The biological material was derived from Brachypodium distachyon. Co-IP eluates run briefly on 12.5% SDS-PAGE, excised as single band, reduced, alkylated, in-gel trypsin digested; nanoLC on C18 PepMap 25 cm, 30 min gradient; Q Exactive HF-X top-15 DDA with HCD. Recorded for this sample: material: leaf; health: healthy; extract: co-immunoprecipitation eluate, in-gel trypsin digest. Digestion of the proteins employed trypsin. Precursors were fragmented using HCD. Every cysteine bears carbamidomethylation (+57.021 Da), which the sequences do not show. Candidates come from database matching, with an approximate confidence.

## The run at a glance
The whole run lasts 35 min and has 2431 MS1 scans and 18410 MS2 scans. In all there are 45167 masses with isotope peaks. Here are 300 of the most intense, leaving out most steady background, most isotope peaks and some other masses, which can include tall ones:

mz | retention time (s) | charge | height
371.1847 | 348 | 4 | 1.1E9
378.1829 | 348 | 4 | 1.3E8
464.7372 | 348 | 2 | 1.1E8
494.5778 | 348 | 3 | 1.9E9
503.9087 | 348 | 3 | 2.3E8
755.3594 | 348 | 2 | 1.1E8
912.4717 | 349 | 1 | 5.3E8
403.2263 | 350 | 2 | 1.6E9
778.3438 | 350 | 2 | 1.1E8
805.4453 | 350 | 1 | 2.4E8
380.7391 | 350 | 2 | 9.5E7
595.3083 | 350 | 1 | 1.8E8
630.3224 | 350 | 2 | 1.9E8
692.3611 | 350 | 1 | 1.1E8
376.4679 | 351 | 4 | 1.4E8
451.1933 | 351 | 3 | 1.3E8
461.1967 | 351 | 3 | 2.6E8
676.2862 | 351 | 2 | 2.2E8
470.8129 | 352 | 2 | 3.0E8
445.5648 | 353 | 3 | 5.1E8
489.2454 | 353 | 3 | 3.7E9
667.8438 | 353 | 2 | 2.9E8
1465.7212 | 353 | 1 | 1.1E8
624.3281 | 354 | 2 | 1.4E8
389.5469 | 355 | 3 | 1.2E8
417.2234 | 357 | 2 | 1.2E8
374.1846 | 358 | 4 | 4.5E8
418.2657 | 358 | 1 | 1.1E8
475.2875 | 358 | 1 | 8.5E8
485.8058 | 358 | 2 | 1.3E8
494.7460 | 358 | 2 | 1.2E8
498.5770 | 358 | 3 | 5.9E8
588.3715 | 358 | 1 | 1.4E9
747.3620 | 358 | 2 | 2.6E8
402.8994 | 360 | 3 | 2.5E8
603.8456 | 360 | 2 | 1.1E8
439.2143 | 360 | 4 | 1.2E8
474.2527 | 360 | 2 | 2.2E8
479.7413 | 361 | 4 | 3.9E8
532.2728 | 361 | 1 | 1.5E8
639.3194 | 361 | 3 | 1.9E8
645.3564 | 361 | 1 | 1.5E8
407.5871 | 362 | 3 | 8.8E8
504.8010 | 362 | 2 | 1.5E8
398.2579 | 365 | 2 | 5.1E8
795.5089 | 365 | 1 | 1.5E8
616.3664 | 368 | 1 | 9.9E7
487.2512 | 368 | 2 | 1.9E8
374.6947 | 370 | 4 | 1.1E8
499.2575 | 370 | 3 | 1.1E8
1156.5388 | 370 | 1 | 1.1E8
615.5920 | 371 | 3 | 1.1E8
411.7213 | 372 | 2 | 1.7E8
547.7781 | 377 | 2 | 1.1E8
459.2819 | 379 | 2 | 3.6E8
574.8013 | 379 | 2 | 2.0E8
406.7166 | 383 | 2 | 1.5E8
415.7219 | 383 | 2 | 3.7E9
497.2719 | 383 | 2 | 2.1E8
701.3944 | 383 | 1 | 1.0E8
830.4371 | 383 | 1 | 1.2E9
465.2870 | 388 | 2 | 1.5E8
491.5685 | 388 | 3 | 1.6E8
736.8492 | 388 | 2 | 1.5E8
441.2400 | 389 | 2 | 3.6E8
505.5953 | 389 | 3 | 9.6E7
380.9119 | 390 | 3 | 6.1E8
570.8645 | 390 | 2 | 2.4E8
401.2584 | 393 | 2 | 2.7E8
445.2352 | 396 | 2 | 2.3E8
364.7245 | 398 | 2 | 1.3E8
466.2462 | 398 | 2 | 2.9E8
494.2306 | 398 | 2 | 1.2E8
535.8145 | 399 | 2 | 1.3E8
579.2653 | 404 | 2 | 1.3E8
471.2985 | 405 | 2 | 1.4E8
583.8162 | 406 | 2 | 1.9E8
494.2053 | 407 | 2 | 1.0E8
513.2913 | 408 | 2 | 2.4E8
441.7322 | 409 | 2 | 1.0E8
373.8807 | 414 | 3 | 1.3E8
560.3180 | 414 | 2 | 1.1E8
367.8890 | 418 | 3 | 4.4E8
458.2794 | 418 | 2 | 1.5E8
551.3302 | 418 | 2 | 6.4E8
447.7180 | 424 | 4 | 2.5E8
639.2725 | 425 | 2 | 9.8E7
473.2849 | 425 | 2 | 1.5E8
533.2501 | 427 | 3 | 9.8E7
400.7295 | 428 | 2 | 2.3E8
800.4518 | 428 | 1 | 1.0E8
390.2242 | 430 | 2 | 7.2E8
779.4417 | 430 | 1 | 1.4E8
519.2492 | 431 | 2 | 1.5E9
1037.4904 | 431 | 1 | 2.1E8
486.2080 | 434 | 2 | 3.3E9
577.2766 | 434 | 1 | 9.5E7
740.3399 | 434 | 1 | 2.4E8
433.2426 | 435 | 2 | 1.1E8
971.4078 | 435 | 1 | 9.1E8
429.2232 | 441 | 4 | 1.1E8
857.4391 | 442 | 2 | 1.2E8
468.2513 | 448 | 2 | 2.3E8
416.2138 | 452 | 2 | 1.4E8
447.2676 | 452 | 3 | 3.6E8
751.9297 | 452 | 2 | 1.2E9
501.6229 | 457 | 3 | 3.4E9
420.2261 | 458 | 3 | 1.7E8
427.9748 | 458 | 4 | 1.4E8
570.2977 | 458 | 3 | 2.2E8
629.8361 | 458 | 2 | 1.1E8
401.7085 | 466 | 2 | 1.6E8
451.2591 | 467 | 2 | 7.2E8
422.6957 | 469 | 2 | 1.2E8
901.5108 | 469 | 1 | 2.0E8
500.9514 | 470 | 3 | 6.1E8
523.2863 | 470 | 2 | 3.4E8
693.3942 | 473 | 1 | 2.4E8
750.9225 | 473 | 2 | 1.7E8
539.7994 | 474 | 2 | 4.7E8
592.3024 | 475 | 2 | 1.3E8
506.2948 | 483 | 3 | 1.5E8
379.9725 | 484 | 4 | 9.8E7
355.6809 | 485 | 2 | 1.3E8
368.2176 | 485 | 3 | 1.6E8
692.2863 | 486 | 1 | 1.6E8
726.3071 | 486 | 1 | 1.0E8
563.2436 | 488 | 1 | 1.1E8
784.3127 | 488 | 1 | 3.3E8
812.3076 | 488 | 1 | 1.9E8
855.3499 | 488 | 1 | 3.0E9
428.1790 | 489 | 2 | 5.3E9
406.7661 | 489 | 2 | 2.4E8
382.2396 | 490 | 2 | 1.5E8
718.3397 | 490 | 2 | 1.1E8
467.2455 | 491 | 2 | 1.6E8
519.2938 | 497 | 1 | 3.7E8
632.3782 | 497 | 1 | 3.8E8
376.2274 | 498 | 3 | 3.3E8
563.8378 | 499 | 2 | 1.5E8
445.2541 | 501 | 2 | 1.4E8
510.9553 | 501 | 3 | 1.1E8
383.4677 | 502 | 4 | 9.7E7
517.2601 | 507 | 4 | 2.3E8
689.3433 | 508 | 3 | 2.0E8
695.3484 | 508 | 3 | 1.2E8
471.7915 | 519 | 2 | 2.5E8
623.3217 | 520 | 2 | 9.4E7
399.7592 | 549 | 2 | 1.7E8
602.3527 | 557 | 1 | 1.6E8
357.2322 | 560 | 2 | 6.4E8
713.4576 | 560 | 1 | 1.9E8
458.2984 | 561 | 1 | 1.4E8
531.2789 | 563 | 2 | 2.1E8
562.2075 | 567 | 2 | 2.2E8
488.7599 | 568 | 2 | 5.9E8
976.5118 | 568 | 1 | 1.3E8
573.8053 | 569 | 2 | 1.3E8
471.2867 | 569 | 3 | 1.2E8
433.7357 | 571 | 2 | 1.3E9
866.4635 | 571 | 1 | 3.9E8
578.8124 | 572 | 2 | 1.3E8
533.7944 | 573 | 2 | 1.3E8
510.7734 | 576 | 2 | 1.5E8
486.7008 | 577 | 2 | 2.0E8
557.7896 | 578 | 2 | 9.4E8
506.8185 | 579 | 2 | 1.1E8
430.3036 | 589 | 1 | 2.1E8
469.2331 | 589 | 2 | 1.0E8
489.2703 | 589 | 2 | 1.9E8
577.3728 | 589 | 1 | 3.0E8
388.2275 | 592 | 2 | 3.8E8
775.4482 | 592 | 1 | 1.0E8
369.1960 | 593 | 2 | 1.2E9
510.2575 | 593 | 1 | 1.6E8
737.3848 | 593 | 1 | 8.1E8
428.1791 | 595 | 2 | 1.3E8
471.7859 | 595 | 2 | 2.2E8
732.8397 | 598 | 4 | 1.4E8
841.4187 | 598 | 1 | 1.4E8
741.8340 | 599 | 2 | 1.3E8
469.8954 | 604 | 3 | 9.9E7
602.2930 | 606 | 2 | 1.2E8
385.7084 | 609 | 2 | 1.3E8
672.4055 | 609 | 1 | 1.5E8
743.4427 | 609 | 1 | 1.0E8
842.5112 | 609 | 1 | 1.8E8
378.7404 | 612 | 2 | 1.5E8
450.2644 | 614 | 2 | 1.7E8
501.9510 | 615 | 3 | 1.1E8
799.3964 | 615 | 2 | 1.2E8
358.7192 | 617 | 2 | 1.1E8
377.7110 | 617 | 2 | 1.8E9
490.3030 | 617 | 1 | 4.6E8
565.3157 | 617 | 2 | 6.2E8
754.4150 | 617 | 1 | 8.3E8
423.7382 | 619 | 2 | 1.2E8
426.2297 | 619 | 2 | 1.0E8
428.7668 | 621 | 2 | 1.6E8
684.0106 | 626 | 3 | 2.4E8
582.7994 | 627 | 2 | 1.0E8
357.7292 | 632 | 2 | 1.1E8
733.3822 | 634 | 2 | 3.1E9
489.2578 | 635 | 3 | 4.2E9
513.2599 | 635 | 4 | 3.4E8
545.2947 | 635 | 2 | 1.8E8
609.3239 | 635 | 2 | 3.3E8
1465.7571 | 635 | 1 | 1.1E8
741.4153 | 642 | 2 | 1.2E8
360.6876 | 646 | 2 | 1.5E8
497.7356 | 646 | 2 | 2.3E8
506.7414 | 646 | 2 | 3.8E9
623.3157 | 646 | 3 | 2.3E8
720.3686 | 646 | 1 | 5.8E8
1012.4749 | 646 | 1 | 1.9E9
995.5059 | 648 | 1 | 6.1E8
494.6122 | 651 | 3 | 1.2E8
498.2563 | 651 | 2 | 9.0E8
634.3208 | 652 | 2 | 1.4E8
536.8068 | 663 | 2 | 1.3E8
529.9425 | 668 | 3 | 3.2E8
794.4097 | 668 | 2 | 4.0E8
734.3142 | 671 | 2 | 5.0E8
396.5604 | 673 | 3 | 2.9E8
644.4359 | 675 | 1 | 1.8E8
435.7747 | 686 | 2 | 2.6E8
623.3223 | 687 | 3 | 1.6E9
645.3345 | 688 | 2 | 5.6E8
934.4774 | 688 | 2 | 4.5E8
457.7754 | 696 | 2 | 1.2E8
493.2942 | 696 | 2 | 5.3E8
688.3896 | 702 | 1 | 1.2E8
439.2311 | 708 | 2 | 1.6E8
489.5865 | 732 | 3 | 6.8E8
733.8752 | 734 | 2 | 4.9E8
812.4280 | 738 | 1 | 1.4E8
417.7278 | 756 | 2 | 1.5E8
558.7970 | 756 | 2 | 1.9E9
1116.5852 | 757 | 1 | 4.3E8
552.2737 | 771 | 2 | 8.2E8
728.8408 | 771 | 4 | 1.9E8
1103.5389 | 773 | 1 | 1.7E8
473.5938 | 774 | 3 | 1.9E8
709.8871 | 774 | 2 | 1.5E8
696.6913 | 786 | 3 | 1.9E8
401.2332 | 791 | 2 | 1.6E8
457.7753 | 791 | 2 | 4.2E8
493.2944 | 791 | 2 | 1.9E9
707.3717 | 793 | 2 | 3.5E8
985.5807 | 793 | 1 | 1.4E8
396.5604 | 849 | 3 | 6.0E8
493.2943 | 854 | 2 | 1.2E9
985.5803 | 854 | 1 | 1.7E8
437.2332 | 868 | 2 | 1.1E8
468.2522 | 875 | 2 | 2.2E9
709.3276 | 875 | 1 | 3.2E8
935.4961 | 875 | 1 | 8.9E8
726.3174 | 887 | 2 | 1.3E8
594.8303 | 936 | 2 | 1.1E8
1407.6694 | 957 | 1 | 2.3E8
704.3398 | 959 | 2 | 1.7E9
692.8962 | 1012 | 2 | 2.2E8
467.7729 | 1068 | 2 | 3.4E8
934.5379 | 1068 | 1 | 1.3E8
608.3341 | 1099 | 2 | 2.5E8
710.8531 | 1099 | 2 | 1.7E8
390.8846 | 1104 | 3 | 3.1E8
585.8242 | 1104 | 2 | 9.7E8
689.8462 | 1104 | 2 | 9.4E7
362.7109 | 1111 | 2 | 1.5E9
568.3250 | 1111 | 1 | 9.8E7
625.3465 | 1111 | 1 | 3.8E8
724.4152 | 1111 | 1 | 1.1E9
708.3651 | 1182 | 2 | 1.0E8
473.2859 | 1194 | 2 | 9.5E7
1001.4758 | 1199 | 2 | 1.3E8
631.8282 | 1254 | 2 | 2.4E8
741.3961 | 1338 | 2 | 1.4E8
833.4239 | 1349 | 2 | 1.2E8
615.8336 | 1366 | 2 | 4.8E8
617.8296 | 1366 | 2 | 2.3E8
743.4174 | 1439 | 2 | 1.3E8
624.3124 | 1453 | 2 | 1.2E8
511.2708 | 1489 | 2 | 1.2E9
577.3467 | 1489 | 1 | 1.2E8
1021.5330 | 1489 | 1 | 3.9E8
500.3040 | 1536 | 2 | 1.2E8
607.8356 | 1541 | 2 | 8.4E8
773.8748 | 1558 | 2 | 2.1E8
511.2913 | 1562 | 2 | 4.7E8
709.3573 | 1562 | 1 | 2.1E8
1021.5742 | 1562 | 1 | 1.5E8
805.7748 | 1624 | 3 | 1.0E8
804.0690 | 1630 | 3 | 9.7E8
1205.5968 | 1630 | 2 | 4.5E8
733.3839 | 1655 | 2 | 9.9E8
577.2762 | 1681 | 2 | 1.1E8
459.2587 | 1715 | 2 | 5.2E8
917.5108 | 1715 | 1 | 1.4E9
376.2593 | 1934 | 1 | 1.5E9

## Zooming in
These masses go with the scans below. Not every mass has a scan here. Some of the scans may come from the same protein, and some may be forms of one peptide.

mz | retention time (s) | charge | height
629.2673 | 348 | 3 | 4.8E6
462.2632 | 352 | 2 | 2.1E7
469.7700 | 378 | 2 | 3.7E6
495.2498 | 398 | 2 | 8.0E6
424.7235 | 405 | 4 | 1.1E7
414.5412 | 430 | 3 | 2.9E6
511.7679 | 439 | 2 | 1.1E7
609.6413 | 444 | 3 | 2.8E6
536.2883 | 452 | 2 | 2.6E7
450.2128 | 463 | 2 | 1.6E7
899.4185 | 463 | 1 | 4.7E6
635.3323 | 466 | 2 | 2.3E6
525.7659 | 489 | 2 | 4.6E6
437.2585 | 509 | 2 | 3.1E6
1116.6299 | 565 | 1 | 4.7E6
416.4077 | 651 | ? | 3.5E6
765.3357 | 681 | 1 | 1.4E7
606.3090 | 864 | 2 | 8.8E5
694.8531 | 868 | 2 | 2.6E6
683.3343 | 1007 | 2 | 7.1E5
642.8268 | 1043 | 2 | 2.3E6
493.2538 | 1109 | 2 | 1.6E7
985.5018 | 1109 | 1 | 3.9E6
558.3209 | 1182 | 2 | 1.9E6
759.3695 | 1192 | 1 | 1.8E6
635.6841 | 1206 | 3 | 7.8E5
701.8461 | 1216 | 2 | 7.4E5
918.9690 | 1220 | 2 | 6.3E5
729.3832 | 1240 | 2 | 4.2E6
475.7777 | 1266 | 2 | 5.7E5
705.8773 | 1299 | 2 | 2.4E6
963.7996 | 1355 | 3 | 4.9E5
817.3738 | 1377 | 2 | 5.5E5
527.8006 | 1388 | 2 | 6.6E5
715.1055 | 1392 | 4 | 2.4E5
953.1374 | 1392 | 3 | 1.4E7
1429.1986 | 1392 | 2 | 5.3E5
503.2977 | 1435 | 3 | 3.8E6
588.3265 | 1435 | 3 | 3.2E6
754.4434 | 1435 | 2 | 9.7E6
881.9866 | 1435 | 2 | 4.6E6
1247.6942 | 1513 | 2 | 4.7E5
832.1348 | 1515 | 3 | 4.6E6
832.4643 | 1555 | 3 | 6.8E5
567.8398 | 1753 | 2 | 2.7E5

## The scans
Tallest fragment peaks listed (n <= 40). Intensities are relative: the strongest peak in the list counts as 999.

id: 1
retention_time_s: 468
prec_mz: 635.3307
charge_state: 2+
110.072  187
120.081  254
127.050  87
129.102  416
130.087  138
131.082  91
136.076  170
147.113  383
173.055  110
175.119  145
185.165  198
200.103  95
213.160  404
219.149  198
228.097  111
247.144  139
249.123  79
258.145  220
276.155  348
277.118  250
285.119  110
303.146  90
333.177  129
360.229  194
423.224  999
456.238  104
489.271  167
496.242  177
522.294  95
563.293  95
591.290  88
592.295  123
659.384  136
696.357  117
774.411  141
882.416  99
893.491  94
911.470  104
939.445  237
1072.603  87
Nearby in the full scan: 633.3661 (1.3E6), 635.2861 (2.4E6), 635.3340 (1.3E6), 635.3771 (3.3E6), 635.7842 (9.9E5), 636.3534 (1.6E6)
Assigned peaks:
175.119 y1
659.384 y6
774.411 y7
911.470 y8
456.238 y8^2+
228.097 b3-H2O
131.082 a2
110.072 imm(H)
Match: ASSLHDGLLNSR
ID confidence: 90%
Lower-ranked matches: -
Source protein: Helicase ATP-binding domain-containing protein (LOC100845695, I1ICZ5)

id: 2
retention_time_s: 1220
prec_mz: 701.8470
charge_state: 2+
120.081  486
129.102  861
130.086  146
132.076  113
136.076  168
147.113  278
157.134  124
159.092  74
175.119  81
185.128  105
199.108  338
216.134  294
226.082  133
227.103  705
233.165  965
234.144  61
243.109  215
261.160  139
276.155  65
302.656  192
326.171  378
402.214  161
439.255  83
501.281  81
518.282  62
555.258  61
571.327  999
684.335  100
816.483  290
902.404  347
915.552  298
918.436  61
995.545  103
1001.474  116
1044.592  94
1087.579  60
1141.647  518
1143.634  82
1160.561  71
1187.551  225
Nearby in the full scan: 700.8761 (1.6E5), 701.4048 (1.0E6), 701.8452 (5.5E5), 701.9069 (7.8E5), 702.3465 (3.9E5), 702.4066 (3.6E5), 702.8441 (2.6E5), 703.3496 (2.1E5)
Assigned peaks:
147.113 y1
555.258 y4
918.436 y7
1160.561 y9
243.109 b2
129.102 y1-H2O
130.086 y1-NH3
226.082 b2-NH3
136.076 imm(Y)
Match: NQLETYVYNMK
ID confidence: 90%
Lower-ranked matches: -
Source protein: Uncharacterized protein (LOC100841864, I1HWC7)
Likely interfering peptide: FIPEVIGKEIEK, charge 2, m/z 701.41; its peaks: b2 261.160, y2 276.155, y4 518.282, y7 816.483, y8 915.552, y9 1044.592, y10 1141.647

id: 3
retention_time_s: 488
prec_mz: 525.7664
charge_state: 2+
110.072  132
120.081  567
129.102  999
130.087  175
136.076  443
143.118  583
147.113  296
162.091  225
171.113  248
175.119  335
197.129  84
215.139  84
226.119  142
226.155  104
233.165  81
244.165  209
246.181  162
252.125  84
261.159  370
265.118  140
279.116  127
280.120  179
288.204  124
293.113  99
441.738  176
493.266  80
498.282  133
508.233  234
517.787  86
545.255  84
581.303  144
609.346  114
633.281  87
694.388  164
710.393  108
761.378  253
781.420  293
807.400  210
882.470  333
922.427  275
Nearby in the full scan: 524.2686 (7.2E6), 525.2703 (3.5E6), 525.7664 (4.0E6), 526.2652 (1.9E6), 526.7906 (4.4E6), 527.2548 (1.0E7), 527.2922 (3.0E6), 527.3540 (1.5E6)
Assigned peaks:
175.119 y1
288.204 y2
807.400 y6
922.427 y7
226.119 b2-H2O
Match: KDAW(+3.99)EELR
ID confidence: 35%
Lower-ranked matches: -
Source protein: 30S ribosomal protein 3, chloroplastic (LOC100822916, I1IYH9), if the peptide is right

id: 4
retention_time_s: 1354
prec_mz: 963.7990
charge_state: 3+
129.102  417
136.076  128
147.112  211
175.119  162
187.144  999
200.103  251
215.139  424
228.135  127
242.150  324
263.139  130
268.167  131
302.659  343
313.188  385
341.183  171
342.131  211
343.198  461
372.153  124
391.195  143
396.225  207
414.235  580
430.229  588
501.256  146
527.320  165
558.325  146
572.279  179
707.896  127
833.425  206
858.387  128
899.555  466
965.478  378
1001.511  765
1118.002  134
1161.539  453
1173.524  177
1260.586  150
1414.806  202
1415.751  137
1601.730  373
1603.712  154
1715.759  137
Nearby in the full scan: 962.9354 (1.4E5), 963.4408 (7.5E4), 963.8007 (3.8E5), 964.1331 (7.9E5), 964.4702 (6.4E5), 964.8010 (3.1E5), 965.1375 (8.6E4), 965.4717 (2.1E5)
Assigned peaks:
147.112 y1
430.229 y4
558.325 y5
833.425 y7
1001.511 y9
501.256 y9^2+
1161.539 y10
1601.730 y14
1715.759 y15
858.387 y15^2+
1118.002 y19^2+
215.139 b2
343.198 b3
414.235 b4
527.320 b5
129.102 y1-H2O
1173.524 y20-NH3^2+
396.225 b4-H2O
187.144 a2
200.103 int(QA)
228.135 int(VQ)
242.150 int(LQ)
263.139 int(YV)
313.188 int(LQA)
342.131 int(PDE)
372.153 int(QEN)
391.195 int(QYV)
572.279 int(PAGW(+31.99)K)
136.076 imm(Y)
Match: TLQALQYVQENPDEVCPAGW(+31.99)KPGEK
ID confidence: 85%
Lower-ranked matches: -
Source protein: 2-Cys peroxiredoxin BAS1, chloroplastic (LOC100842398, I1IXL1)

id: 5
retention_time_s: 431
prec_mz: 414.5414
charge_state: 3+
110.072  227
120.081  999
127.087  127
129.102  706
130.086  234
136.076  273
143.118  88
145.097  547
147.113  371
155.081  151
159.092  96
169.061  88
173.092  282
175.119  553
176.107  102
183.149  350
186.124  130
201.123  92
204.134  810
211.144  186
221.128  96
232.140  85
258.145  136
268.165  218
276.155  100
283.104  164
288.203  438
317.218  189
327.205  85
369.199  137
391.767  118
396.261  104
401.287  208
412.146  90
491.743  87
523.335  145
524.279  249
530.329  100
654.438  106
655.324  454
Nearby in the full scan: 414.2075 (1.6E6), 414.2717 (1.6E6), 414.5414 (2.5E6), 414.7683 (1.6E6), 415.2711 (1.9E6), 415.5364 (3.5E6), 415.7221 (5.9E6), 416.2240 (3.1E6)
Assigned peaks:
147.113 y1
276.155 y2
129.102 y1-H2O
130.086 y1-NH3
258.145 y2-H2O
221.128 a2
120.081 imm(F)
Match: FTDLM(+15.99)VKDEK
ID confidence: 60%
Lower-ranked matches: -
Source protein: glycine--tRNA ligase (LOC100824721, A0A0Q3FLU4), if the peptide is right

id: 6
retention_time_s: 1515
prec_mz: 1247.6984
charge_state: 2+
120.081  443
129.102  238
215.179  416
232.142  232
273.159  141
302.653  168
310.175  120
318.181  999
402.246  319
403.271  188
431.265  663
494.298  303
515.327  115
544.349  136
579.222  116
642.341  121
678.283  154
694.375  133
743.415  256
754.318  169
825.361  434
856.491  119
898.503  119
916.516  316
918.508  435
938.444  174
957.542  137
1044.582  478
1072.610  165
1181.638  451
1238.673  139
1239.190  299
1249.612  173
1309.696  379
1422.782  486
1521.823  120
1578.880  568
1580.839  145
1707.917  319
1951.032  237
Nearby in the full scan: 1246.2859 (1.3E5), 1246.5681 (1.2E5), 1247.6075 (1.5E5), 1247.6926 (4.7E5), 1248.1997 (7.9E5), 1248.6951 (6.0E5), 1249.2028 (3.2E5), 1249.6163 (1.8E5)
Assigned peaks:
232.142 y2
402.246 y4
515.327 y5
743.415 y7
856.491 y8
957.542 y9
1044.582 y10
1181.638 y11
1309.696 y12
1422.782 y13
1578.880 y15
1707.917 y16
918.508 y17^2+
1951.032 y18
318.181 b3
431.265 b4
544.349 b5
916.516 b8
1072.610 b10
898.503 b8-H2O
403.271 a4
1238.673 precursor-H2O^2+
1239.190 precursor-NH3^2+
120.081 imm(F)
Match: GLFIIDKEGVIQHSTINNLGIGR
ID confidence: 99%
Lower-ranked matches: -
Source protein: 2-Cys peroxiredoxin BAS1, chloroplastic (LOC100842398, I1IXL1)

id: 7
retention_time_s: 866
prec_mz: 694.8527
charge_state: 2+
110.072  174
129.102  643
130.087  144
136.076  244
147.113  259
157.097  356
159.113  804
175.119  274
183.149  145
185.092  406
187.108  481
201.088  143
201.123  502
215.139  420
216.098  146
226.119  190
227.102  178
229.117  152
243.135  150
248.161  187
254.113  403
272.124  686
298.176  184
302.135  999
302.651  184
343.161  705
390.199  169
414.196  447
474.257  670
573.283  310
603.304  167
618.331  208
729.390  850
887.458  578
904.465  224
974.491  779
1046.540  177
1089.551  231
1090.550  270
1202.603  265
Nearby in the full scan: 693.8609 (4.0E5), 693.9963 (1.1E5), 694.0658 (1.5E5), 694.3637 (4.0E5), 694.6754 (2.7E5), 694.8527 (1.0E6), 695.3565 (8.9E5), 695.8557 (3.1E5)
Assigned peaks:
175.119 y1
729.390 y6
887.458 y8
974.491 y9
1202.603 y11
187.108 b2
302.135 b3
159.113 a2
343.161 int(SGTP)
Match: SVDLSGTPEQISR
ID confidence: 99%
Lower-ranked matches: -
Source protein: K Homology domain-containing protein (LOC100835547, I1HYV4)

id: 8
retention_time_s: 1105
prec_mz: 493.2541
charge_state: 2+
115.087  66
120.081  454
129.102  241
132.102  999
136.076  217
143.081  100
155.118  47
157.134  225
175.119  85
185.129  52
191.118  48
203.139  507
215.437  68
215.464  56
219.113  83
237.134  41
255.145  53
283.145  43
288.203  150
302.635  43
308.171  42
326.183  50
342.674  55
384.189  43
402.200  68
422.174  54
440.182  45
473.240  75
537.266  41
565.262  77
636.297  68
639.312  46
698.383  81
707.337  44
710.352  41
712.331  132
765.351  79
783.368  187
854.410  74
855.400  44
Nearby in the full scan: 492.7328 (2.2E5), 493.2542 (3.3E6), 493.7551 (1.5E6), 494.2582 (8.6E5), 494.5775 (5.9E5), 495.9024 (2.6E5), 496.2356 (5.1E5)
Assigned peaks:
132.102 y1
203.139 y2
402.200 b4
565.262 b5
712.331 b6
783.368 b7
854.410 b8
185.129 y2-H2O
255.145 b3-H2O
384.189 b4-H2O
765.351 b7-H2O
537.266 a5
115.087 int(AA-CO)
143.081 int(AA)
191.118 int(FA-CO)
219.113 int(FA)
422.174 int(EYF-H2O)
440.182 int(EYF)
120.081 imm(F)
136.076 imm(Y)
Match: GSKEYFAAI
ID confidence: 99%
Lower-ranked matches: -
Source protein: 2-Cys peroxiredoxin BAS1, chloroplastic (LOC100842398, I1IXL1)

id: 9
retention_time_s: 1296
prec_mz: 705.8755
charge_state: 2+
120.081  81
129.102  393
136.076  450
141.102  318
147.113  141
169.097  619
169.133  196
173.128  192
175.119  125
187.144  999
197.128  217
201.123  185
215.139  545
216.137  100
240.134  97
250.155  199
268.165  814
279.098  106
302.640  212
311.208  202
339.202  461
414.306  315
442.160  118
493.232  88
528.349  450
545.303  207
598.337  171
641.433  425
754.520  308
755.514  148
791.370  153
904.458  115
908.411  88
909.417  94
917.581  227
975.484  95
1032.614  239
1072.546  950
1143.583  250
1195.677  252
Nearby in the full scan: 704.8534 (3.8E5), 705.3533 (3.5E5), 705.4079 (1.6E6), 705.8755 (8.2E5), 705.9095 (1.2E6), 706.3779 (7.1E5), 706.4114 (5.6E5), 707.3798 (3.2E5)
Assigned peaks: no ion series assigned
Match: unidentified

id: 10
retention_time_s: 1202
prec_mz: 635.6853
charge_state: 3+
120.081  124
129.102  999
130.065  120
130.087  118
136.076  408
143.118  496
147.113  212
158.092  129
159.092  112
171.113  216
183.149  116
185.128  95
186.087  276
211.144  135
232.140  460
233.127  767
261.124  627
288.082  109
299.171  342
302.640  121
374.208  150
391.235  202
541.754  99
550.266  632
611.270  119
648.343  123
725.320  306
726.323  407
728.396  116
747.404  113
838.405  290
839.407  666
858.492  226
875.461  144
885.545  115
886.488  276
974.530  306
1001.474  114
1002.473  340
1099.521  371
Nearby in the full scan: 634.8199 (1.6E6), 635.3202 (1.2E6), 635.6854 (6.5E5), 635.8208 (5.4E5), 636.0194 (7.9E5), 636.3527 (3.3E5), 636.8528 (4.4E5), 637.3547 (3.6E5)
Assigned peaks:
147.113 y1
886.488 y8
728.396 b8
129.102 y1-H2O
130.087 y1-NH3
136.076 imm(Y)
Match: KSGGLGDLKYPLVS(+27.99)DVTK
ID confidence: 20%
Lower-ranked matches: KSGGLGDLKYPLVSDVT(+27.99)K 10%
The doubt is over which residue is modified.
Source protein: 2-Cys peroxiredoxin BAS1, chloroplastic (LOC100842398, I1IXL1), if the peptide is right

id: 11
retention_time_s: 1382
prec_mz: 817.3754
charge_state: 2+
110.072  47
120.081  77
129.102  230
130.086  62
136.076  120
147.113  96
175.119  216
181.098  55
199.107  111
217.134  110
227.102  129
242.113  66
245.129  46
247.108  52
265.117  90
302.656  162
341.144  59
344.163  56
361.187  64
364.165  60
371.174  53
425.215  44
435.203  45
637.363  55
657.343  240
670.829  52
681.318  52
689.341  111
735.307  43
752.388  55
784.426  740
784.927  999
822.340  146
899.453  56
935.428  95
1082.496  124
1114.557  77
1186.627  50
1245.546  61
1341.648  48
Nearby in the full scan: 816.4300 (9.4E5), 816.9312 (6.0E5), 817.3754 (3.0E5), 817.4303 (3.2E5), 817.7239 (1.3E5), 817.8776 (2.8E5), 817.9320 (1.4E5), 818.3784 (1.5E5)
Assigned peaks:
147.113 y1
364.165 y3
435.203 y4
735.307 y7
822.340 y8
935.428 y9
1082.496 y10
1245.546 y11
242.113 b3
129.102 y1-H2O
130.086 y1-NH3
371.174 b4-H2O
120.081 imm(F)
136.076 imm(Y)
Match: SGPFYFISGNEAGCK
ID confidence: 99%
Lower-ranked matches: -
Source protein: Phytocyanin domain-containing protein (LOC100842933, I1GW83)

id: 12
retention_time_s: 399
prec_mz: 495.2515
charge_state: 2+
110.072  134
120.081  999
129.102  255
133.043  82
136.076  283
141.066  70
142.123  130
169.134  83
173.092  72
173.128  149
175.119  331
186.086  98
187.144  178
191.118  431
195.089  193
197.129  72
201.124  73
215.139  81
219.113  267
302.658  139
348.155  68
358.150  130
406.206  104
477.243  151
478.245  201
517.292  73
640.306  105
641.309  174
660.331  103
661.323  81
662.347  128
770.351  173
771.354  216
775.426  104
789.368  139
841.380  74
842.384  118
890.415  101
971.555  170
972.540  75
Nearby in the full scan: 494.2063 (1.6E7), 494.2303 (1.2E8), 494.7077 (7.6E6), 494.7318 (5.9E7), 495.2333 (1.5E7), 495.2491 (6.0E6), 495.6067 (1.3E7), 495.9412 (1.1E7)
Assigned peaks:
175.119 y1
660.331 y5
789.368 y6
890.415 y7
201.124 b2
771.354 y6-H2O
173.128 a2
Match: VTEEDLQR
ID confidence: 80%
Lower-ranked matches: -
Likely interfering peptide: FAEYASSGR, charge 2, m/z 494.23; its peaks: b2 219.113, b3 348.155, y4 406.206, y5 477.243, y6 640.306

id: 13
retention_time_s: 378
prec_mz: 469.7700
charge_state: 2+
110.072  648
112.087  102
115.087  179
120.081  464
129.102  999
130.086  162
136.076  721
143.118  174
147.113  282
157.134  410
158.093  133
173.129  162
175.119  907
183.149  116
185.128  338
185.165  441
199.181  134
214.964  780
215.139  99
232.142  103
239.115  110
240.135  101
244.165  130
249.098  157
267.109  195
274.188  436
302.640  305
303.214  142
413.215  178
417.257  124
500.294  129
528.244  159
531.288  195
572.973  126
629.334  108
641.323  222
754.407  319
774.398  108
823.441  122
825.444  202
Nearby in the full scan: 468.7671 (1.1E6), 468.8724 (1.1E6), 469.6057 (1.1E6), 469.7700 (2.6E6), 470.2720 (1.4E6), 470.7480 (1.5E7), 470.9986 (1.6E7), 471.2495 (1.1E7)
Assigned peaks:
147.113 y1
413.215 y3
528.244 y4
641.323 y5
754.407 y6
825.444 y7
185.128 b2
129.102 y1-H2O
130.086 y1-NH3
157.134 a2
110.072 imm(H)
Match: IAIIDHEK
ID confidence: 99%
Lower-ranked matches: -
Source protein: glucose-6-phosphate 1-epimerase (LOC100843931, I1J2U2)

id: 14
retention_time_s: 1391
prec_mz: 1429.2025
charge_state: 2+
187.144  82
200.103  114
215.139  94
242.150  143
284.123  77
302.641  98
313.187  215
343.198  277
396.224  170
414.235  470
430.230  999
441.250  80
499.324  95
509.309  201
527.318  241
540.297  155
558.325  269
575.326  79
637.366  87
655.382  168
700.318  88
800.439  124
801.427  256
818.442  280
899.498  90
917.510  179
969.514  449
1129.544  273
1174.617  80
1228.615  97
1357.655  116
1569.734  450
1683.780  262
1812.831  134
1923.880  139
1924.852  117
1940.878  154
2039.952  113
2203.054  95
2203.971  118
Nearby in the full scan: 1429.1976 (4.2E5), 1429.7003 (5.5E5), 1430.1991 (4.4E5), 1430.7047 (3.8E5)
Relative to scan 4, this peptide measures about 31.98 Da lighter. The peaks in common include that scan's b2, b3, b4, b5, y4 and y5. Moved by the same mass: that scan's y7 to 801.427, y9 to 969.514, y10 to 1129.544, y14 to 1569.734, y15 to 1683.780.
Assigned peaks:
430.230 y4
558.325 y5
801.427 y7
969.514 y9
1129.544 y10
1228.615 y11
1357.655 y12
1569.734 y14
1683.780 y15
1812.831 y16
1940.878 y17
2039.952 y18
215.139 b2
343.198 b3
414.235 b4
527.318 b5
655.382 b6
818.442 b7
917.510 b8
1174.617 b10
396.224 b4-H2O
509.309 b5-H2O
637.366 b6-H2O
800.439 b7-H2O
899.498 b8-H2O
187.144 a2
499.324 a5
200.103 int(QA)
242.150 int(LQ)
284.123 int(PGE)
313.187 int(LQA)
540.297 int(PAGWK)
Match: TLQALQYVQENPDEVCPAGWKPGEK
ID confidence: 99%
Lower-ranked matches: -
Source protein: 2-Cys peroxiredoxin BAS1, chloroplastic (LOC100842398, I1IXL1)

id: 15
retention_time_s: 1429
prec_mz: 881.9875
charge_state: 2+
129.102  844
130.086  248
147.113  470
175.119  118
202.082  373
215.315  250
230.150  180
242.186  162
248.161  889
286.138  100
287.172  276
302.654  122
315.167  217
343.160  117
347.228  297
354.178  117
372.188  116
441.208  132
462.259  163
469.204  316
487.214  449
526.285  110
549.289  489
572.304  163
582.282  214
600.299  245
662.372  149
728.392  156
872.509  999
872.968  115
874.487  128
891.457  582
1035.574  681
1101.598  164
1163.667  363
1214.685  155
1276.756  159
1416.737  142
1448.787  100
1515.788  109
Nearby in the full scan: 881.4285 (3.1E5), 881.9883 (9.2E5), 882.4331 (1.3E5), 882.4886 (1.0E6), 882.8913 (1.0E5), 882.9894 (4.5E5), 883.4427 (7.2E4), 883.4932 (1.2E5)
Assigned peaks:
147.113 y1
248.161 y2
347.228 y3
462.259 y4
549.289 y5
662.372 y6
872.509 y8
1035.574 y9
1163.667 y10
1276.756 y11
1448.787 y13
202.082 b3
315.167 b4
372.188 b5
487.214 b6
600.299 b7
728.392 b8
891.457 b9
1101.598 b11
1214.685 b12
1416.737 b14
129.102 y1-H2O
130.086 y1-NH3
230.150 y2-H2O
354.178 b5-H2O
469.204 b6-H2O
287.172 a4
572.304 a7
242.186 int(LK)
286.138 int(LGD)
343.160 int(GLGD)
526.285 int(PLISD)
Match: SGGLGDLKYPLISDVTK
ID confidence: 99%
Lower-ranked matches: -
Source protein: a variant or close relative of 2-Cys peroxiredoxin BAS1, chloroplastic (LOC100842398, I1IXL1)

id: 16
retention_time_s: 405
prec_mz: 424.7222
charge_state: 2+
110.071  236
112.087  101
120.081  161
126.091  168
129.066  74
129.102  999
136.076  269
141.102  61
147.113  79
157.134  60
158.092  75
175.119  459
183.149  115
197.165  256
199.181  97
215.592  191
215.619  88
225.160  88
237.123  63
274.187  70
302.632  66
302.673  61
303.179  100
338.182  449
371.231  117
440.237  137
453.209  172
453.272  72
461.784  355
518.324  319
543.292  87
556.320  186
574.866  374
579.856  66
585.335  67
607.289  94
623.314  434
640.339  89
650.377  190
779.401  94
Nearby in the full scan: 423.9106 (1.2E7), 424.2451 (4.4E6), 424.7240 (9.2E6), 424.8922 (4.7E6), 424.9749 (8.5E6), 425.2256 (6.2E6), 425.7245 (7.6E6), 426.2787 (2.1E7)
Assigned peaks: no ion series assigned
Match: unidentified

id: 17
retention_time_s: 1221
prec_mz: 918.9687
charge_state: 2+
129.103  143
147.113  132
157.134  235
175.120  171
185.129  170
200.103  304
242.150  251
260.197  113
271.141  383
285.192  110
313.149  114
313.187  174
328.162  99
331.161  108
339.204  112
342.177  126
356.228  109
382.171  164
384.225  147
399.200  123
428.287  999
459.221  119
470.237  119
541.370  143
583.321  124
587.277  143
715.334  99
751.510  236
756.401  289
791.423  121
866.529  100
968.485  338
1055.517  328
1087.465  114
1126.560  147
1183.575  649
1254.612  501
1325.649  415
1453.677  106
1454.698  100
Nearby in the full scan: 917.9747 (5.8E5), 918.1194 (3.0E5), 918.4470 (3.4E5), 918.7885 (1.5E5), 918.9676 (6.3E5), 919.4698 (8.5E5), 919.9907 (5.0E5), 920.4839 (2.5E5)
Assigned peaks:
175.120 y1
756.401 y6
968.485 y8
1055.517 y9
1126.560 y10
1183.575 y11
1254.612 y12
1325.649 y13
185.129 b2
242.150 b3
313.187 b4
384.225 b5
583.321 b7
157.134 a2
285.192 a4
356.228 a5
200.103 int(AQ)
271.141 int(AAQ)
313.149 int(GASP)
328.162 int(GAAQ)
342.177 int(AAQA)
Match: AIGAAQAAGASPDAYYALR
ID confidence: 99%
Lower-ranked matches: -
Source protein: Alanine aminotransferase 2 (LOC100842828, A0A0Q3RQ59)

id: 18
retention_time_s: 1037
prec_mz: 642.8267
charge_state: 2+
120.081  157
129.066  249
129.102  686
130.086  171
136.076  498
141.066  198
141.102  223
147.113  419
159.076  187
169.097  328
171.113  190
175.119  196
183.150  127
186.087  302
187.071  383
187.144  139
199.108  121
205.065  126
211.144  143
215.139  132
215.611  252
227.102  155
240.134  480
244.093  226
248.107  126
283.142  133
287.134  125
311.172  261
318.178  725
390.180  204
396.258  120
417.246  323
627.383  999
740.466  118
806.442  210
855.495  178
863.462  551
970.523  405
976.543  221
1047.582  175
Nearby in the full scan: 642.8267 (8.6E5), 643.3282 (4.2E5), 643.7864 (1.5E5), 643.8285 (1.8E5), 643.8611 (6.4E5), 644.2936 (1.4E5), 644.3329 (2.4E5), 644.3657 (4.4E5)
Assigned peaks:
147.113 y1
318.178 y3
417.246 y4
627.383 y6
740.466 y7
855.495 y8
970.523 y9
129.066 b2
186.087 b3
129.102 y1-H2O
130.086 y1-NH3
244.093 int(GGE)
Match: AGGEDS(+27.99)LPLVGNK
ID confidence: 90%
Lower-ranked matches: -
Source protein: 2-Cys peroxiredoxin BAS1, chloroplastic (LOC100842398, I1IXL1)

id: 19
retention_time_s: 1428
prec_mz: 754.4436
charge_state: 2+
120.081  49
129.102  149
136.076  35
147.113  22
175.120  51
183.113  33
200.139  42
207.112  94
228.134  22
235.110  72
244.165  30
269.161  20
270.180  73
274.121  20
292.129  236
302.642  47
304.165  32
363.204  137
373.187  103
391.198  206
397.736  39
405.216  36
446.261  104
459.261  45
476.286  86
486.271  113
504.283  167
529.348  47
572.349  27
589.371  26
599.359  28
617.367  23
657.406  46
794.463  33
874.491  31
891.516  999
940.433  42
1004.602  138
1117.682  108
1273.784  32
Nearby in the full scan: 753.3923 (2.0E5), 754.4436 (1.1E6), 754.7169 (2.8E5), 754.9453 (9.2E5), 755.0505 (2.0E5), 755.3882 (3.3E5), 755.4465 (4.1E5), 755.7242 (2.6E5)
Assigned peaks:
175.120 y1
529.348 y5
657.406 y6
794.463 y7
397.736 y7^2+
891.516 y8
446.261 y8^2+
1004.602 y9
1117.682 y10
1273.784 y12
235.110 b2
292.129 b3
391.198 b4
504.283 b5
617.367 b6
874.491 y8-NH3
274.121 b3-H2O
373.187 b4-H2O
486.271 b5-H2O
599.359 b6-H2O
207.112 a2
363.204 a4
476.286 a5
589.371 a6
270.180 int(GVL)
304.165 int(FGV)
120.081 imm(F)
Match: SFGVLIPHQGIALR
ID confidence: 99%
Lower-ranked matches: -
Source protein: a variant or close relative of 2-Cys peroxiredoxin BAS1, chloroplastic (LOC100842398, I1IXL1)

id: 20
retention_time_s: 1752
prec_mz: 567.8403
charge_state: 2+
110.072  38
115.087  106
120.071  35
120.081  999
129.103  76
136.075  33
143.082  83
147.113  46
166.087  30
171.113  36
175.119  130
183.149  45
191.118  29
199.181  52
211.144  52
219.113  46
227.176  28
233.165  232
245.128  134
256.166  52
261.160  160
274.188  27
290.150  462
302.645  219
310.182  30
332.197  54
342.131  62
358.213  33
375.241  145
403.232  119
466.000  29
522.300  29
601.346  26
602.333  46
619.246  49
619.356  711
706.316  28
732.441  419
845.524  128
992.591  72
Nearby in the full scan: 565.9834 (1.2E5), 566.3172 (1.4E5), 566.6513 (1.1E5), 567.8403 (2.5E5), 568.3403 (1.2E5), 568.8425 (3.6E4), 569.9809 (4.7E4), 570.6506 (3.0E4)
Assigned peaks:
175.119 y1
274.188 y2
522.300 y4
619.356 y5
310.182 y5^2+
732.441 y6
845.524 y7
992.591 y8
143.082 b2
290.150 b3
403.232 b4
601.346 y5-H2O
602.333 y5-NH3
358.213 y6-NH3^2+
115.087 a2
375.241 a4
183.149 int(LP-CO)
191.118 int(AF-CO)
199.181 int(IL-CO)
211.144 int(LP)
219.113 int(AF)
227.176 int(IL)
233.165 int(FI-CO)
261.160 int(FI)
332.197 int(AFI)
120.081 imm(F)
Match: AAFILPTFVR
ID confidence: 99%
Lower-ranked matches: -
Source protein: PABS domain-containing protein (LOC100831817, I1GY72)

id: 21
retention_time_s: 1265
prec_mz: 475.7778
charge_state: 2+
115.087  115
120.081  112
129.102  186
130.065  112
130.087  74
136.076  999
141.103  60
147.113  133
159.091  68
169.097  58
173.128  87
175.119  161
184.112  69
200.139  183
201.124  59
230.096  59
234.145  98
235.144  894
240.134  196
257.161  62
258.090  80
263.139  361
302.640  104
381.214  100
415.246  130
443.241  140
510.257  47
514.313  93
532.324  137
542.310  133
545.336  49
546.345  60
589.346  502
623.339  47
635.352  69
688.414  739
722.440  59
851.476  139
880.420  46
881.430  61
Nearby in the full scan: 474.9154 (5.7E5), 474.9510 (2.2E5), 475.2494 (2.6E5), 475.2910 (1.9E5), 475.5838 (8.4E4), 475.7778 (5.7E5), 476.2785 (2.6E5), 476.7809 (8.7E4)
Assigned peaks:
175.119 y1
532.324 y4
589.346 y5
688.414 y6
851.476 y7
263.139 b2
514.313 y4-H2O
235.144 a2
120.081 imm(F)
136.076 imm(Y)
Match: VYVGPFIR
ID confidence: 85%
Lower-ranked matches: VYVGPFLR 15%
These differ only by I and L, which have the same mass.
Source protein: Polyadenylate-binding protein (LOC100827201, I1IIT0)

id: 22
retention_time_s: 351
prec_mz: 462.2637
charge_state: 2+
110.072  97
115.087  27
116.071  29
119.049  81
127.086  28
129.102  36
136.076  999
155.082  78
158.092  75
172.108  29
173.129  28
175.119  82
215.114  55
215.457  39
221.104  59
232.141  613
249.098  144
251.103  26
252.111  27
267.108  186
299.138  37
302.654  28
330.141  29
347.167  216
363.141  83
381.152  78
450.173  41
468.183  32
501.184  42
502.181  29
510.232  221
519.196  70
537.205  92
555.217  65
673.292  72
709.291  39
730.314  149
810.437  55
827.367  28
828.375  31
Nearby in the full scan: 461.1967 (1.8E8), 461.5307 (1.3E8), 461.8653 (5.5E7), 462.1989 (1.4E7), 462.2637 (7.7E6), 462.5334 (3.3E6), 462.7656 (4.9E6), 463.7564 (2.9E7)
Assigned peaks:
810.437 y7
129.102 y1-H2O
173.129 a2
136.076 imm(Y)
Match: LSDYIGKK
ID confidence: 60%
Lower-ranked matches: -
Source protein: 2-Cys peroxiredoxin BAS1, chloroplastic (LOC100842398, I1IXL1), if the peptide is right
Likely interfering peptide: EHNSSPGYYDGR, charge 3, m/z 461.20; its peaks: y1 175.119, y2 232.141, b2 267.108, y3 347.167, b3 381.152, b4 468.183, y4 510.232, b5 555.217, y5 673.292, b7 709.291, y6 730.314, y7 827.367

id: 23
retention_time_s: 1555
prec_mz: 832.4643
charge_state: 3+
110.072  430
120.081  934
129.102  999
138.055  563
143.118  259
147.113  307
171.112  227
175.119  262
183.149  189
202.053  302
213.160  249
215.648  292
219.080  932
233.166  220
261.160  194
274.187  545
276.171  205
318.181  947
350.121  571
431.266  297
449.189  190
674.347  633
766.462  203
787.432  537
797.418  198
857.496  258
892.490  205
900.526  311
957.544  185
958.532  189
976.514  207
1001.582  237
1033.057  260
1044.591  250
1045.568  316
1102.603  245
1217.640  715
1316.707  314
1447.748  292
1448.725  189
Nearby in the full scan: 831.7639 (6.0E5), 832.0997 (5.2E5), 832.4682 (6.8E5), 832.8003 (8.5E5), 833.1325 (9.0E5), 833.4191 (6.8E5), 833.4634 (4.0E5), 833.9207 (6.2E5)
Assigned peaks:
175.119 y1
958.532 y9
1045.568 y10
976.514 y18^2+
1033.057 y19^2+
171.112 b2
318.181 b3
431.266 b4
143.118 a2
110.072 imm(H)
120.081 imm(F)
Match: GLFIIDKEGVIQHSTINN(+0.98)LGIGR
ID confidence: 50%
Lower-ranked matches: GLFIIDKEGVIQHSTIN(+0.98)NLGIGR 35%
The doubt is over which residue is modified.
Source protein: 2-Cys peroxiredoxin BAS1, chloroplastic (LOC100842398, I1IXL1)

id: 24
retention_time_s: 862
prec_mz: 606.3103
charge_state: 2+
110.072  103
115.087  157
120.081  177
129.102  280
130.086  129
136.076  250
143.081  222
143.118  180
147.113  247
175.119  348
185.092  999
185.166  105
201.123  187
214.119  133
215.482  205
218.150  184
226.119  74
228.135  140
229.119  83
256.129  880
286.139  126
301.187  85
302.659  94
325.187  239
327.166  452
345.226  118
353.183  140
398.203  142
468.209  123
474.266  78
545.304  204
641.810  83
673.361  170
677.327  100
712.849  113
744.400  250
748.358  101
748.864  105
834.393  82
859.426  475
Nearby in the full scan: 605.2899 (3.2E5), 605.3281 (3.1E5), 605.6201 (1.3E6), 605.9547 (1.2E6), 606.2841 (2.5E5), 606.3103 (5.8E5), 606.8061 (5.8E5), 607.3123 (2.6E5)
Assigned peaks:
175.119 y1
345.226 y3
474.266 y4
545.304 y5
673.361 y6
744.400 y7
859.426 y8
353.183 b4
468.209 b5
226.119 a3
325.187 a4
286.139 int(AVD)
Match: (-17.03)-QAAVDAQAEAVR
ID confidence: 90%
Lower-ranked matches: -
Source protein: glycine--tRNA ligase (LOC100824721, A0A0Q3FLU4)

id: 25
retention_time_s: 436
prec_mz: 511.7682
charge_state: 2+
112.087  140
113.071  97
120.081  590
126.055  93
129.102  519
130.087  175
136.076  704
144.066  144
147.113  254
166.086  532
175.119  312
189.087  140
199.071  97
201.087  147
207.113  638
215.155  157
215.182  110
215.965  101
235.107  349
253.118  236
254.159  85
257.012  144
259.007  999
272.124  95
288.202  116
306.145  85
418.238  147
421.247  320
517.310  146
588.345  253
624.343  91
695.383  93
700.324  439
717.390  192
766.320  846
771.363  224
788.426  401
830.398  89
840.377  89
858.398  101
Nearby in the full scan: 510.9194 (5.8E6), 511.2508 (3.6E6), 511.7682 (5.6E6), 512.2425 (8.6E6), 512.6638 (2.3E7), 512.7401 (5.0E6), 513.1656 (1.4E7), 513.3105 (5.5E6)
Assigned peaks:
175.119 y1
418.238 y4
517.310 y5
588.345 y6
717.390 y7
788.426 y8
235.107 b2
306.145 b3
830.398 b9-H2O
207.113 a2
272.124 int(AEA)
112.087 imm(R-NH3)
136.076 imm(Y)
Match: AYAEAVTAAR
ID confidence: 98%
Lower-ranked matches: -
Source protein: Alpha/beta hydrolase fold-3 domain-containing protein (LOC100830753, I1IAR8)

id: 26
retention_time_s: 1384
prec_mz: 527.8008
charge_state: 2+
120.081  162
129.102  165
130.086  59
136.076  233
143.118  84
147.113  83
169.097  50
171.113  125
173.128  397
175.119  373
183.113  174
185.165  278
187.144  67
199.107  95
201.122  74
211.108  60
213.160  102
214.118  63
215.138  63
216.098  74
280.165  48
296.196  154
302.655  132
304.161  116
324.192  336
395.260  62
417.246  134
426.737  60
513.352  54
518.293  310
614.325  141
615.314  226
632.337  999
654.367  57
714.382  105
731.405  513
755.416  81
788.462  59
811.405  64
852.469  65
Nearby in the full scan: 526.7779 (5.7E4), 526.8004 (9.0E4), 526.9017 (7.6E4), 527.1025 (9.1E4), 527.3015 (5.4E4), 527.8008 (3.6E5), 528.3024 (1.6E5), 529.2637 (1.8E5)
Assigned peaks:
175.119 y1
304.161 y2
417.246 y3
518.293 y4
632.337 y5
731.405 y6
211.108 b2
324.192 b3
614.325 y5-H2O
615.314 y5-NH3
714.382 y6-NH3
183.113 a2
296.196 a3
185.165 int(VI-CO)
187.144 int(TL-CO)
213.160 int(VI)
214.118 int(VN)
215.138 int(TL)
216.098 int(NT)
Match: (-17.03)-QVIVNTLER
ID confidence: 99%
Lower-ranked matches: -
Source protein: glycine--tRNA ligase (LOC100824721, A0A0Q3FLU4)

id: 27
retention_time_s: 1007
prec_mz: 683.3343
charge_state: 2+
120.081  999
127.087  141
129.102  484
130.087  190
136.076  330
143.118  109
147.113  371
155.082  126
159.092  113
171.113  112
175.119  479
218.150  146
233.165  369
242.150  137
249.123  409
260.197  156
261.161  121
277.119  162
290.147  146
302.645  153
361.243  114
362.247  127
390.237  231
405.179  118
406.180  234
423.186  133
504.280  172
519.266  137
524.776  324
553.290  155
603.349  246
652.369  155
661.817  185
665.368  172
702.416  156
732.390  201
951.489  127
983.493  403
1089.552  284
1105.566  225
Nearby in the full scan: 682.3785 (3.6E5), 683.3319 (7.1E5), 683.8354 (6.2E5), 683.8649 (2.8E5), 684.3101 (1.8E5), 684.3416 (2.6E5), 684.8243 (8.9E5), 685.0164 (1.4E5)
Assigned peaks:
175.119 y1
290.147 y2
504.280 y4
603.349 y5
702.416 y6
1089.552 y10
277.119 b2
249.123 a2
120.081 imm(F)
Match: FEDGNTVVTLDR
ID confidence: 99%
Lower-ranked matches: -
Source protein: Phytocyanin domain-containing protein (LOC100842933, I1GW83)

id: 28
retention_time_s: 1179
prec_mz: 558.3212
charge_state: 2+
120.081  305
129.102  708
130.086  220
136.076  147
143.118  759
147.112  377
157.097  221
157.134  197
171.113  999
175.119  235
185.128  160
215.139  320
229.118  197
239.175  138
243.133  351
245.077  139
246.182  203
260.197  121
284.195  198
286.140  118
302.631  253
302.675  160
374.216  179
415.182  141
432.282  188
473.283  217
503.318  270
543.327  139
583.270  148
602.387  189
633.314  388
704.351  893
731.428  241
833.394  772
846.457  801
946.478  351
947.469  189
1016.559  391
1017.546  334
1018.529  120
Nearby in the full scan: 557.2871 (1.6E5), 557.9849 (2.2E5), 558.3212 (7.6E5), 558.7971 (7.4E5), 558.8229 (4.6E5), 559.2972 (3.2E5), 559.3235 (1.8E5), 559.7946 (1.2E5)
Assigned peaks:
147.112 y1
246.182 y2
432.282 y4
503.318 y5
602.387 y6
731.428 y7
846.457 y8
1016.559 y10
157.097 b2
130.086 y1-NH3
129.102 a2
286.140 int(GID)
415.182 int(GIDE)
Match: VGIDEVASVVK
ID confidence: 99%
Lower-ranked matches: -
Source protein: glycine--tRNA ligase (LOC100824721, A0A0Q3FLU4)
Likely interfering peptide: VALEACVQAR, charge 2, m/z 558.80; its peaks: b2 171.113, y1 175.119, b3 284.195, y3 374.216, y4 473.283, y5 633.314, y6 704.351, y7 833.394, y8 946.478

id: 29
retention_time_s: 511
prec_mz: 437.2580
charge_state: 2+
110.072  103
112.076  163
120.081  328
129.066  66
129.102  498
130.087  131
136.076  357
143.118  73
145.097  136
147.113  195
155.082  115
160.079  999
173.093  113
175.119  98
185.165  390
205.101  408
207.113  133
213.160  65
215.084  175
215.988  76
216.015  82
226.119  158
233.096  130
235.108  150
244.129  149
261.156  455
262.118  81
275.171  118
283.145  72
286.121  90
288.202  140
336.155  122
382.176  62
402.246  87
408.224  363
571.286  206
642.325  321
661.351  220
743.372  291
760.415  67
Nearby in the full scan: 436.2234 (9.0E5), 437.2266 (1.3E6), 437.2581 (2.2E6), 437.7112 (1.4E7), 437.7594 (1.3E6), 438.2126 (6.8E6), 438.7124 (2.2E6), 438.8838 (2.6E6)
Assigned peaks:
147.113 y1
275.171 y3
661.351 y7
760.415 y8
213.160 b2
129.102 y1-H2O
130.087 y1-NH3
185.165 a2
Match: LVGDTIAGK
ID confidence: 75%
Lower-ranked matches: -
Source protein: PABS domain-containing protein (LOC100831817, I1GY72), if the peptide is right
Likely interfering peptide: MTAYFNK, charge 2, m/z 437.71; its peaks: b2 233.096, y2 261.156, y3 408.224, y4 571.286, y5 642.325, y6 743.372

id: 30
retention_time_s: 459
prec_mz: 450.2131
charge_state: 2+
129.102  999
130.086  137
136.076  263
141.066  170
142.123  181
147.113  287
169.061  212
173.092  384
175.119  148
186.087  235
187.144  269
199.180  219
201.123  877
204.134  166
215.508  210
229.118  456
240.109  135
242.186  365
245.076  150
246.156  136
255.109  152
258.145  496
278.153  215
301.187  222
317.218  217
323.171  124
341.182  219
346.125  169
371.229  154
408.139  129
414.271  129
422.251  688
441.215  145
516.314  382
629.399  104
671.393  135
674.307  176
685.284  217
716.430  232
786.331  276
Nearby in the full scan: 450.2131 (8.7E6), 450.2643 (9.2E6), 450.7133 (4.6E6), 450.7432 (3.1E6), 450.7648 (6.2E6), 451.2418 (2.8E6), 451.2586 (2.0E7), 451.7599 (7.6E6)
Assigned peaks:
147.113 y1
278.153 y2
441.215 y3
685.284 y5
786.331 y6
129.102 y1-H2O
130.086 y1-NH3
187.144 a2
136.076 imm(Y)
Match: LTDEYMK
ID confidence: 98%
Lower-ranked matches: -
Source protein: Ribosome-recycling factor, chloroplastic (LOC100834081, I1GT88)

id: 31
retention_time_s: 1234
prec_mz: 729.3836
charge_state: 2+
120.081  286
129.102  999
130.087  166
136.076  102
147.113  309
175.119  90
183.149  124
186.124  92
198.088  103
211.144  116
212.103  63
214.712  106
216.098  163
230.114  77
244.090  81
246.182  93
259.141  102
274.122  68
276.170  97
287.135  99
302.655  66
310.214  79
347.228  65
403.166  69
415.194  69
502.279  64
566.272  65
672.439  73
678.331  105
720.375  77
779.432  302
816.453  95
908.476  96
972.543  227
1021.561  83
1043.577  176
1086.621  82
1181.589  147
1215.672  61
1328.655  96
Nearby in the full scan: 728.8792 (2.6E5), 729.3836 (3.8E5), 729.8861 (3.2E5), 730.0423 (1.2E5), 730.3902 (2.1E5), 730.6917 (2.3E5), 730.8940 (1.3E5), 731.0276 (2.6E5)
Assigned peaks:
147.113 y1
816.453 y8
972.543 y10
1043.577 y11
216.098 b3
287.135 b4
415.194 b5
129.102 y1-H2O
130.087 y1-NH3
198.088 b3-H2O
259.141 a4
720.375 precursor-H2O^2+
Match: ASGAQAGVDAAVEALK
ID confidence: 90%
Lower-ranked matches: -
Source protein: glycine--tRNA ligase (LOC100824721, A0A0Q3FLU4)
Likely interfering peptide: KFCLEPTSFTVK, charge 2, m/z 728.88; its peaks: y2 246.182, b2 276.170, y3 347.228, b5 678.331, y7 779.432, y8 908.476, y9 1021.561, y10 1181.589, y11 1328.655

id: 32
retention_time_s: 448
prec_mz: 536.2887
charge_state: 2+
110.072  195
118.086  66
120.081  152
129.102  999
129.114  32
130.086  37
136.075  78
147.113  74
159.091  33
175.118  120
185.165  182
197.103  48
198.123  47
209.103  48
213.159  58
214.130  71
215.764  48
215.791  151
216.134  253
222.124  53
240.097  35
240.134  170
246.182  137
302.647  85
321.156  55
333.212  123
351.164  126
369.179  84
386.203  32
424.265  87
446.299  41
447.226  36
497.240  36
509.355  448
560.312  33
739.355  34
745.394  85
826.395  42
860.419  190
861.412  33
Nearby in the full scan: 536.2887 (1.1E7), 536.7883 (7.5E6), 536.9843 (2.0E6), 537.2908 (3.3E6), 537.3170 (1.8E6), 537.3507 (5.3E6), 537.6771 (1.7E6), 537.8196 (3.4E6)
Assigned peaks:
118.086 y1
246.182 y2
333.212 y3
446.299 y4
240.134 b2
369.179 b3
497.240 b4
739.355 b6
826.395 b7
222.124 b2-H2O
351.164 b3-H2O
Match: (-17.03)-QKEQELSKV
ID confidence: 99%
Lower-ranked matches: -
Source protein: Ribosome-recycling factor, chloroplastic (LOC100834081, I1GT88)

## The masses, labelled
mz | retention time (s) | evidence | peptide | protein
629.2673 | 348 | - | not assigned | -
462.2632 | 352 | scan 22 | LSDYIGKK (uncertain) | 2-Cys peroxiredoxin BAS1, chloroplastic (I1IXL1), if the peptide is right
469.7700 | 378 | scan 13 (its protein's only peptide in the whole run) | IAIIDHEK | glucose-6-phosphate 1-epimerase (I1J2U2) (rests on one peptide)
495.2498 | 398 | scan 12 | VTEEDLQR (uncertain) | -
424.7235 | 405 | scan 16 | not assigned | -
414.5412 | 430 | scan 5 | FTDLM(+15.99)VKDEK (uncertain) | glycine--tRNA ligase (A0A0Q3FLU4), if the peptide is right
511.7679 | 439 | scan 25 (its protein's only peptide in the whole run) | AYAEAVTAAR | Alpha/beta hydrolase fold-3 domain-containing protein (I1IAR8) (rests on one peptide)
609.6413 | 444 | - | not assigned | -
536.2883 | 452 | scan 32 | (-17.03)-QKEQELSKV | Ribosome-recycling factor, chloroplastic (I1GT88)
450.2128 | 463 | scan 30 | LTDEYMK | Ribosome-recycling factor, chloroplastic (I1GT88)
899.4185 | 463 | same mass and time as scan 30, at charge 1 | LTDEYMK | Ribosome-recycling factor, chloroplastic (I1GT88)
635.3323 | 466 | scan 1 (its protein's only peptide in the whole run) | ASSLHDGLLNSR | Helicase ATP-binding domain-containing protein (I1ICZ5) (rests on one peptide)
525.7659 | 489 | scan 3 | KDAW(+3.99)EELR (only a guess) | 30S ribosomal protein 3, chloroplastic (I1IYH9), if the peptide is right
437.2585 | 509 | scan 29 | LVGDTIAGK (uncertain) | PABS domain-containing protein (I1GY72), if the peptide is right
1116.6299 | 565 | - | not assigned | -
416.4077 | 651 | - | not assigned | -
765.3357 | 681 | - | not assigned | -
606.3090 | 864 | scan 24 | (-17.03)-QAAVDAQAEAVR | glycine--tRNA ligase (A0A0Q3FLU4)
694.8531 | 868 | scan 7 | SVDLSGTPEQISR | K Homology domain-containing protein (I1HYV4)
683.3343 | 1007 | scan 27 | FEDGNTVVTLDR | Phytocyanin domain-containing protein (I1GW83)
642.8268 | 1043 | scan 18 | AGGEDS(+27.99)LPLVGNK | 2-Cys peroxiredoxin BAS1, chloroplastic (I1IXL1)
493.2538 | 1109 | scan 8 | GSKEYFAAI | 2-Cys peroxiredoxin BAS1, chloroplastic (I1IXL1)
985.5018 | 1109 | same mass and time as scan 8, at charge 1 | GSKEYFAAI | 2-Cys peroxiredoxin BAS1, chloroplastic (I1IXL1)
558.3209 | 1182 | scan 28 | VGIDEVASVVK | glycine--tRNA ligase (A0A0Q3FLU4)
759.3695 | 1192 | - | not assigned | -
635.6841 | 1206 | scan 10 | KSGGLGDLKYPLVS(+27.99)DVTK (only a guess) | 2-Cys peroxiredoxin BAS1, chloroplastic (I1IXL1), if the peptide is right
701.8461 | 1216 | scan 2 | NQLETYVYNMK | Uncharacterized protein (I1HWC7)
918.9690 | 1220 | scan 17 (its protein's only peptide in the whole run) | AIGAAQAAGASPDAYYALR | Alanine aminotransferase 2 (A0A0Q3RQ59) (rests on one peptide)
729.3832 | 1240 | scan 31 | ASGAQAGVDAAVEALK | glycine--tRNA ligase (A0A0Q3FLU4)
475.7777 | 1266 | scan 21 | VYVGPFIR | Polyadenylate-binding protein (I1IIT0)
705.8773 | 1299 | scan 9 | not assigned | -
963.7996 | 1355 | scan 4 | TLQALQYVQENPDEVCPAGW(+31.99)KPGEK | 2-Cys peroxiredoxin BAS1, chloroplastic (I1IXL1)
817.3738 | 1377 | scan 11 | SGPFYFISGNEAGCK | Phytocyanin domain-containing protein (I1GW83)
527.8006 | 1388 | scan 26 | (-17.03)-QVIVNTLER | glycine--tRNA ligase (A0A0Q3FLU4)
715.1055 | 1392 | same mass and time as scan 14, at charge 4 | TLQALQYVQENPDEVCPAGWKPGEK | 2-Cys peroxiredoxin BAS1, chloroplastic (I1IXL1)
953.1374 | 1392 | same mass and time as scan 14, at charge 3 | TLQALQYVQENPDEVCPAGWKPGEK | 2-Cys peroxiredoxin BAS1, chloroplastic (I1IXL1)
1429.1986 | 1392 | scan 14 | TLQALQYVQENPDEVCPAGWKPGEK | 2-Cys peroxiredoxin BAS1, chloroplastic (I1IXL1)
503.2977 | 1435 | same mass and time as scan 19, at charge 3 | SFGVLIPHQGIALR | a variant or close relative of 2-Cys peroxiredoxin BAS1, chloroplastic (I1IXL1)
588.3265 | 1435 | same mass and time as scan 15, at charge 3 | SGGLGDLKYPLISDVTK | a variant or close relative of 2-Cys peroxiredoxin BAS1, chloroplastic (I1IXL1)
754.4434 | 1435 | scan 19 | SFGVLIPHQGIALR | a variant or close relative of 2-Cys peroxiredoxin BAS1, chloroplastic (I1IXL1)
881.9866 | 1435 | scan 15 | SGGLGDLKYPLISDVTK | a variant or close relative of 2-Cys peroxiredoxin BAS1, chloroplastic (I1IXL1)
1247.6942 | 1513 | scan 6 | GLFIIDKEGVIQHSTINNLGIGR | 2-Cys peroxiredoxin BAS1, chloroplastic (I1IXL1)
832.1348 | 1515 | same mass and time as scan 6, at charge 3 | GLFIIDKEGVIQHSTINNLGIGR | 2-Cys peroxiredoxin BAS1, chloroplastic (I1IXL1)
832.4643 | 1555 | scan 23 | GLFIIDKEGVIQHSTINN(+0.98)LGIGR (site uncertain) | 2-Cys peroxiredoxin BAS1, chloroplastic (I1IXL1)
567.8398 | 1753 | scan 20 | AAFILPTFVR | PABS domain-containing protein (I1GY72)

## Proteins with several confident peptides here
- Scans 4, 6, 8, 14, 15, 18, 19 and 23: 6 peptides of 2-Cys peroxiredoxin BAS1, chloroplastic (LOC100842398, I1IXL1) or of its close relatives. Scans 10 and 22 may belong here too.
- Scans 11 and 27: 2 peptides of Phytocyanin domain-containing protein (LOC100842933, I1GW83). These scans cover residues 90-116 of its 272 residues.
- Scans 24, 26, 28 and 31: 4 peptides of glycine--tRNA ligase (LOC100824721, A0A0Q3FLU4). These scans cover residues 67-78, 82-97, 127-135 and 702-712 of its 739 residues. Scan 5 may belong here too.
- Scans 30 and 32: 2 peptides of Ribosome-recycling factor, chloroplastic (LOC100834081, I1GT88). These scans cover residues 244-250 and 258-266 of its 266 residues.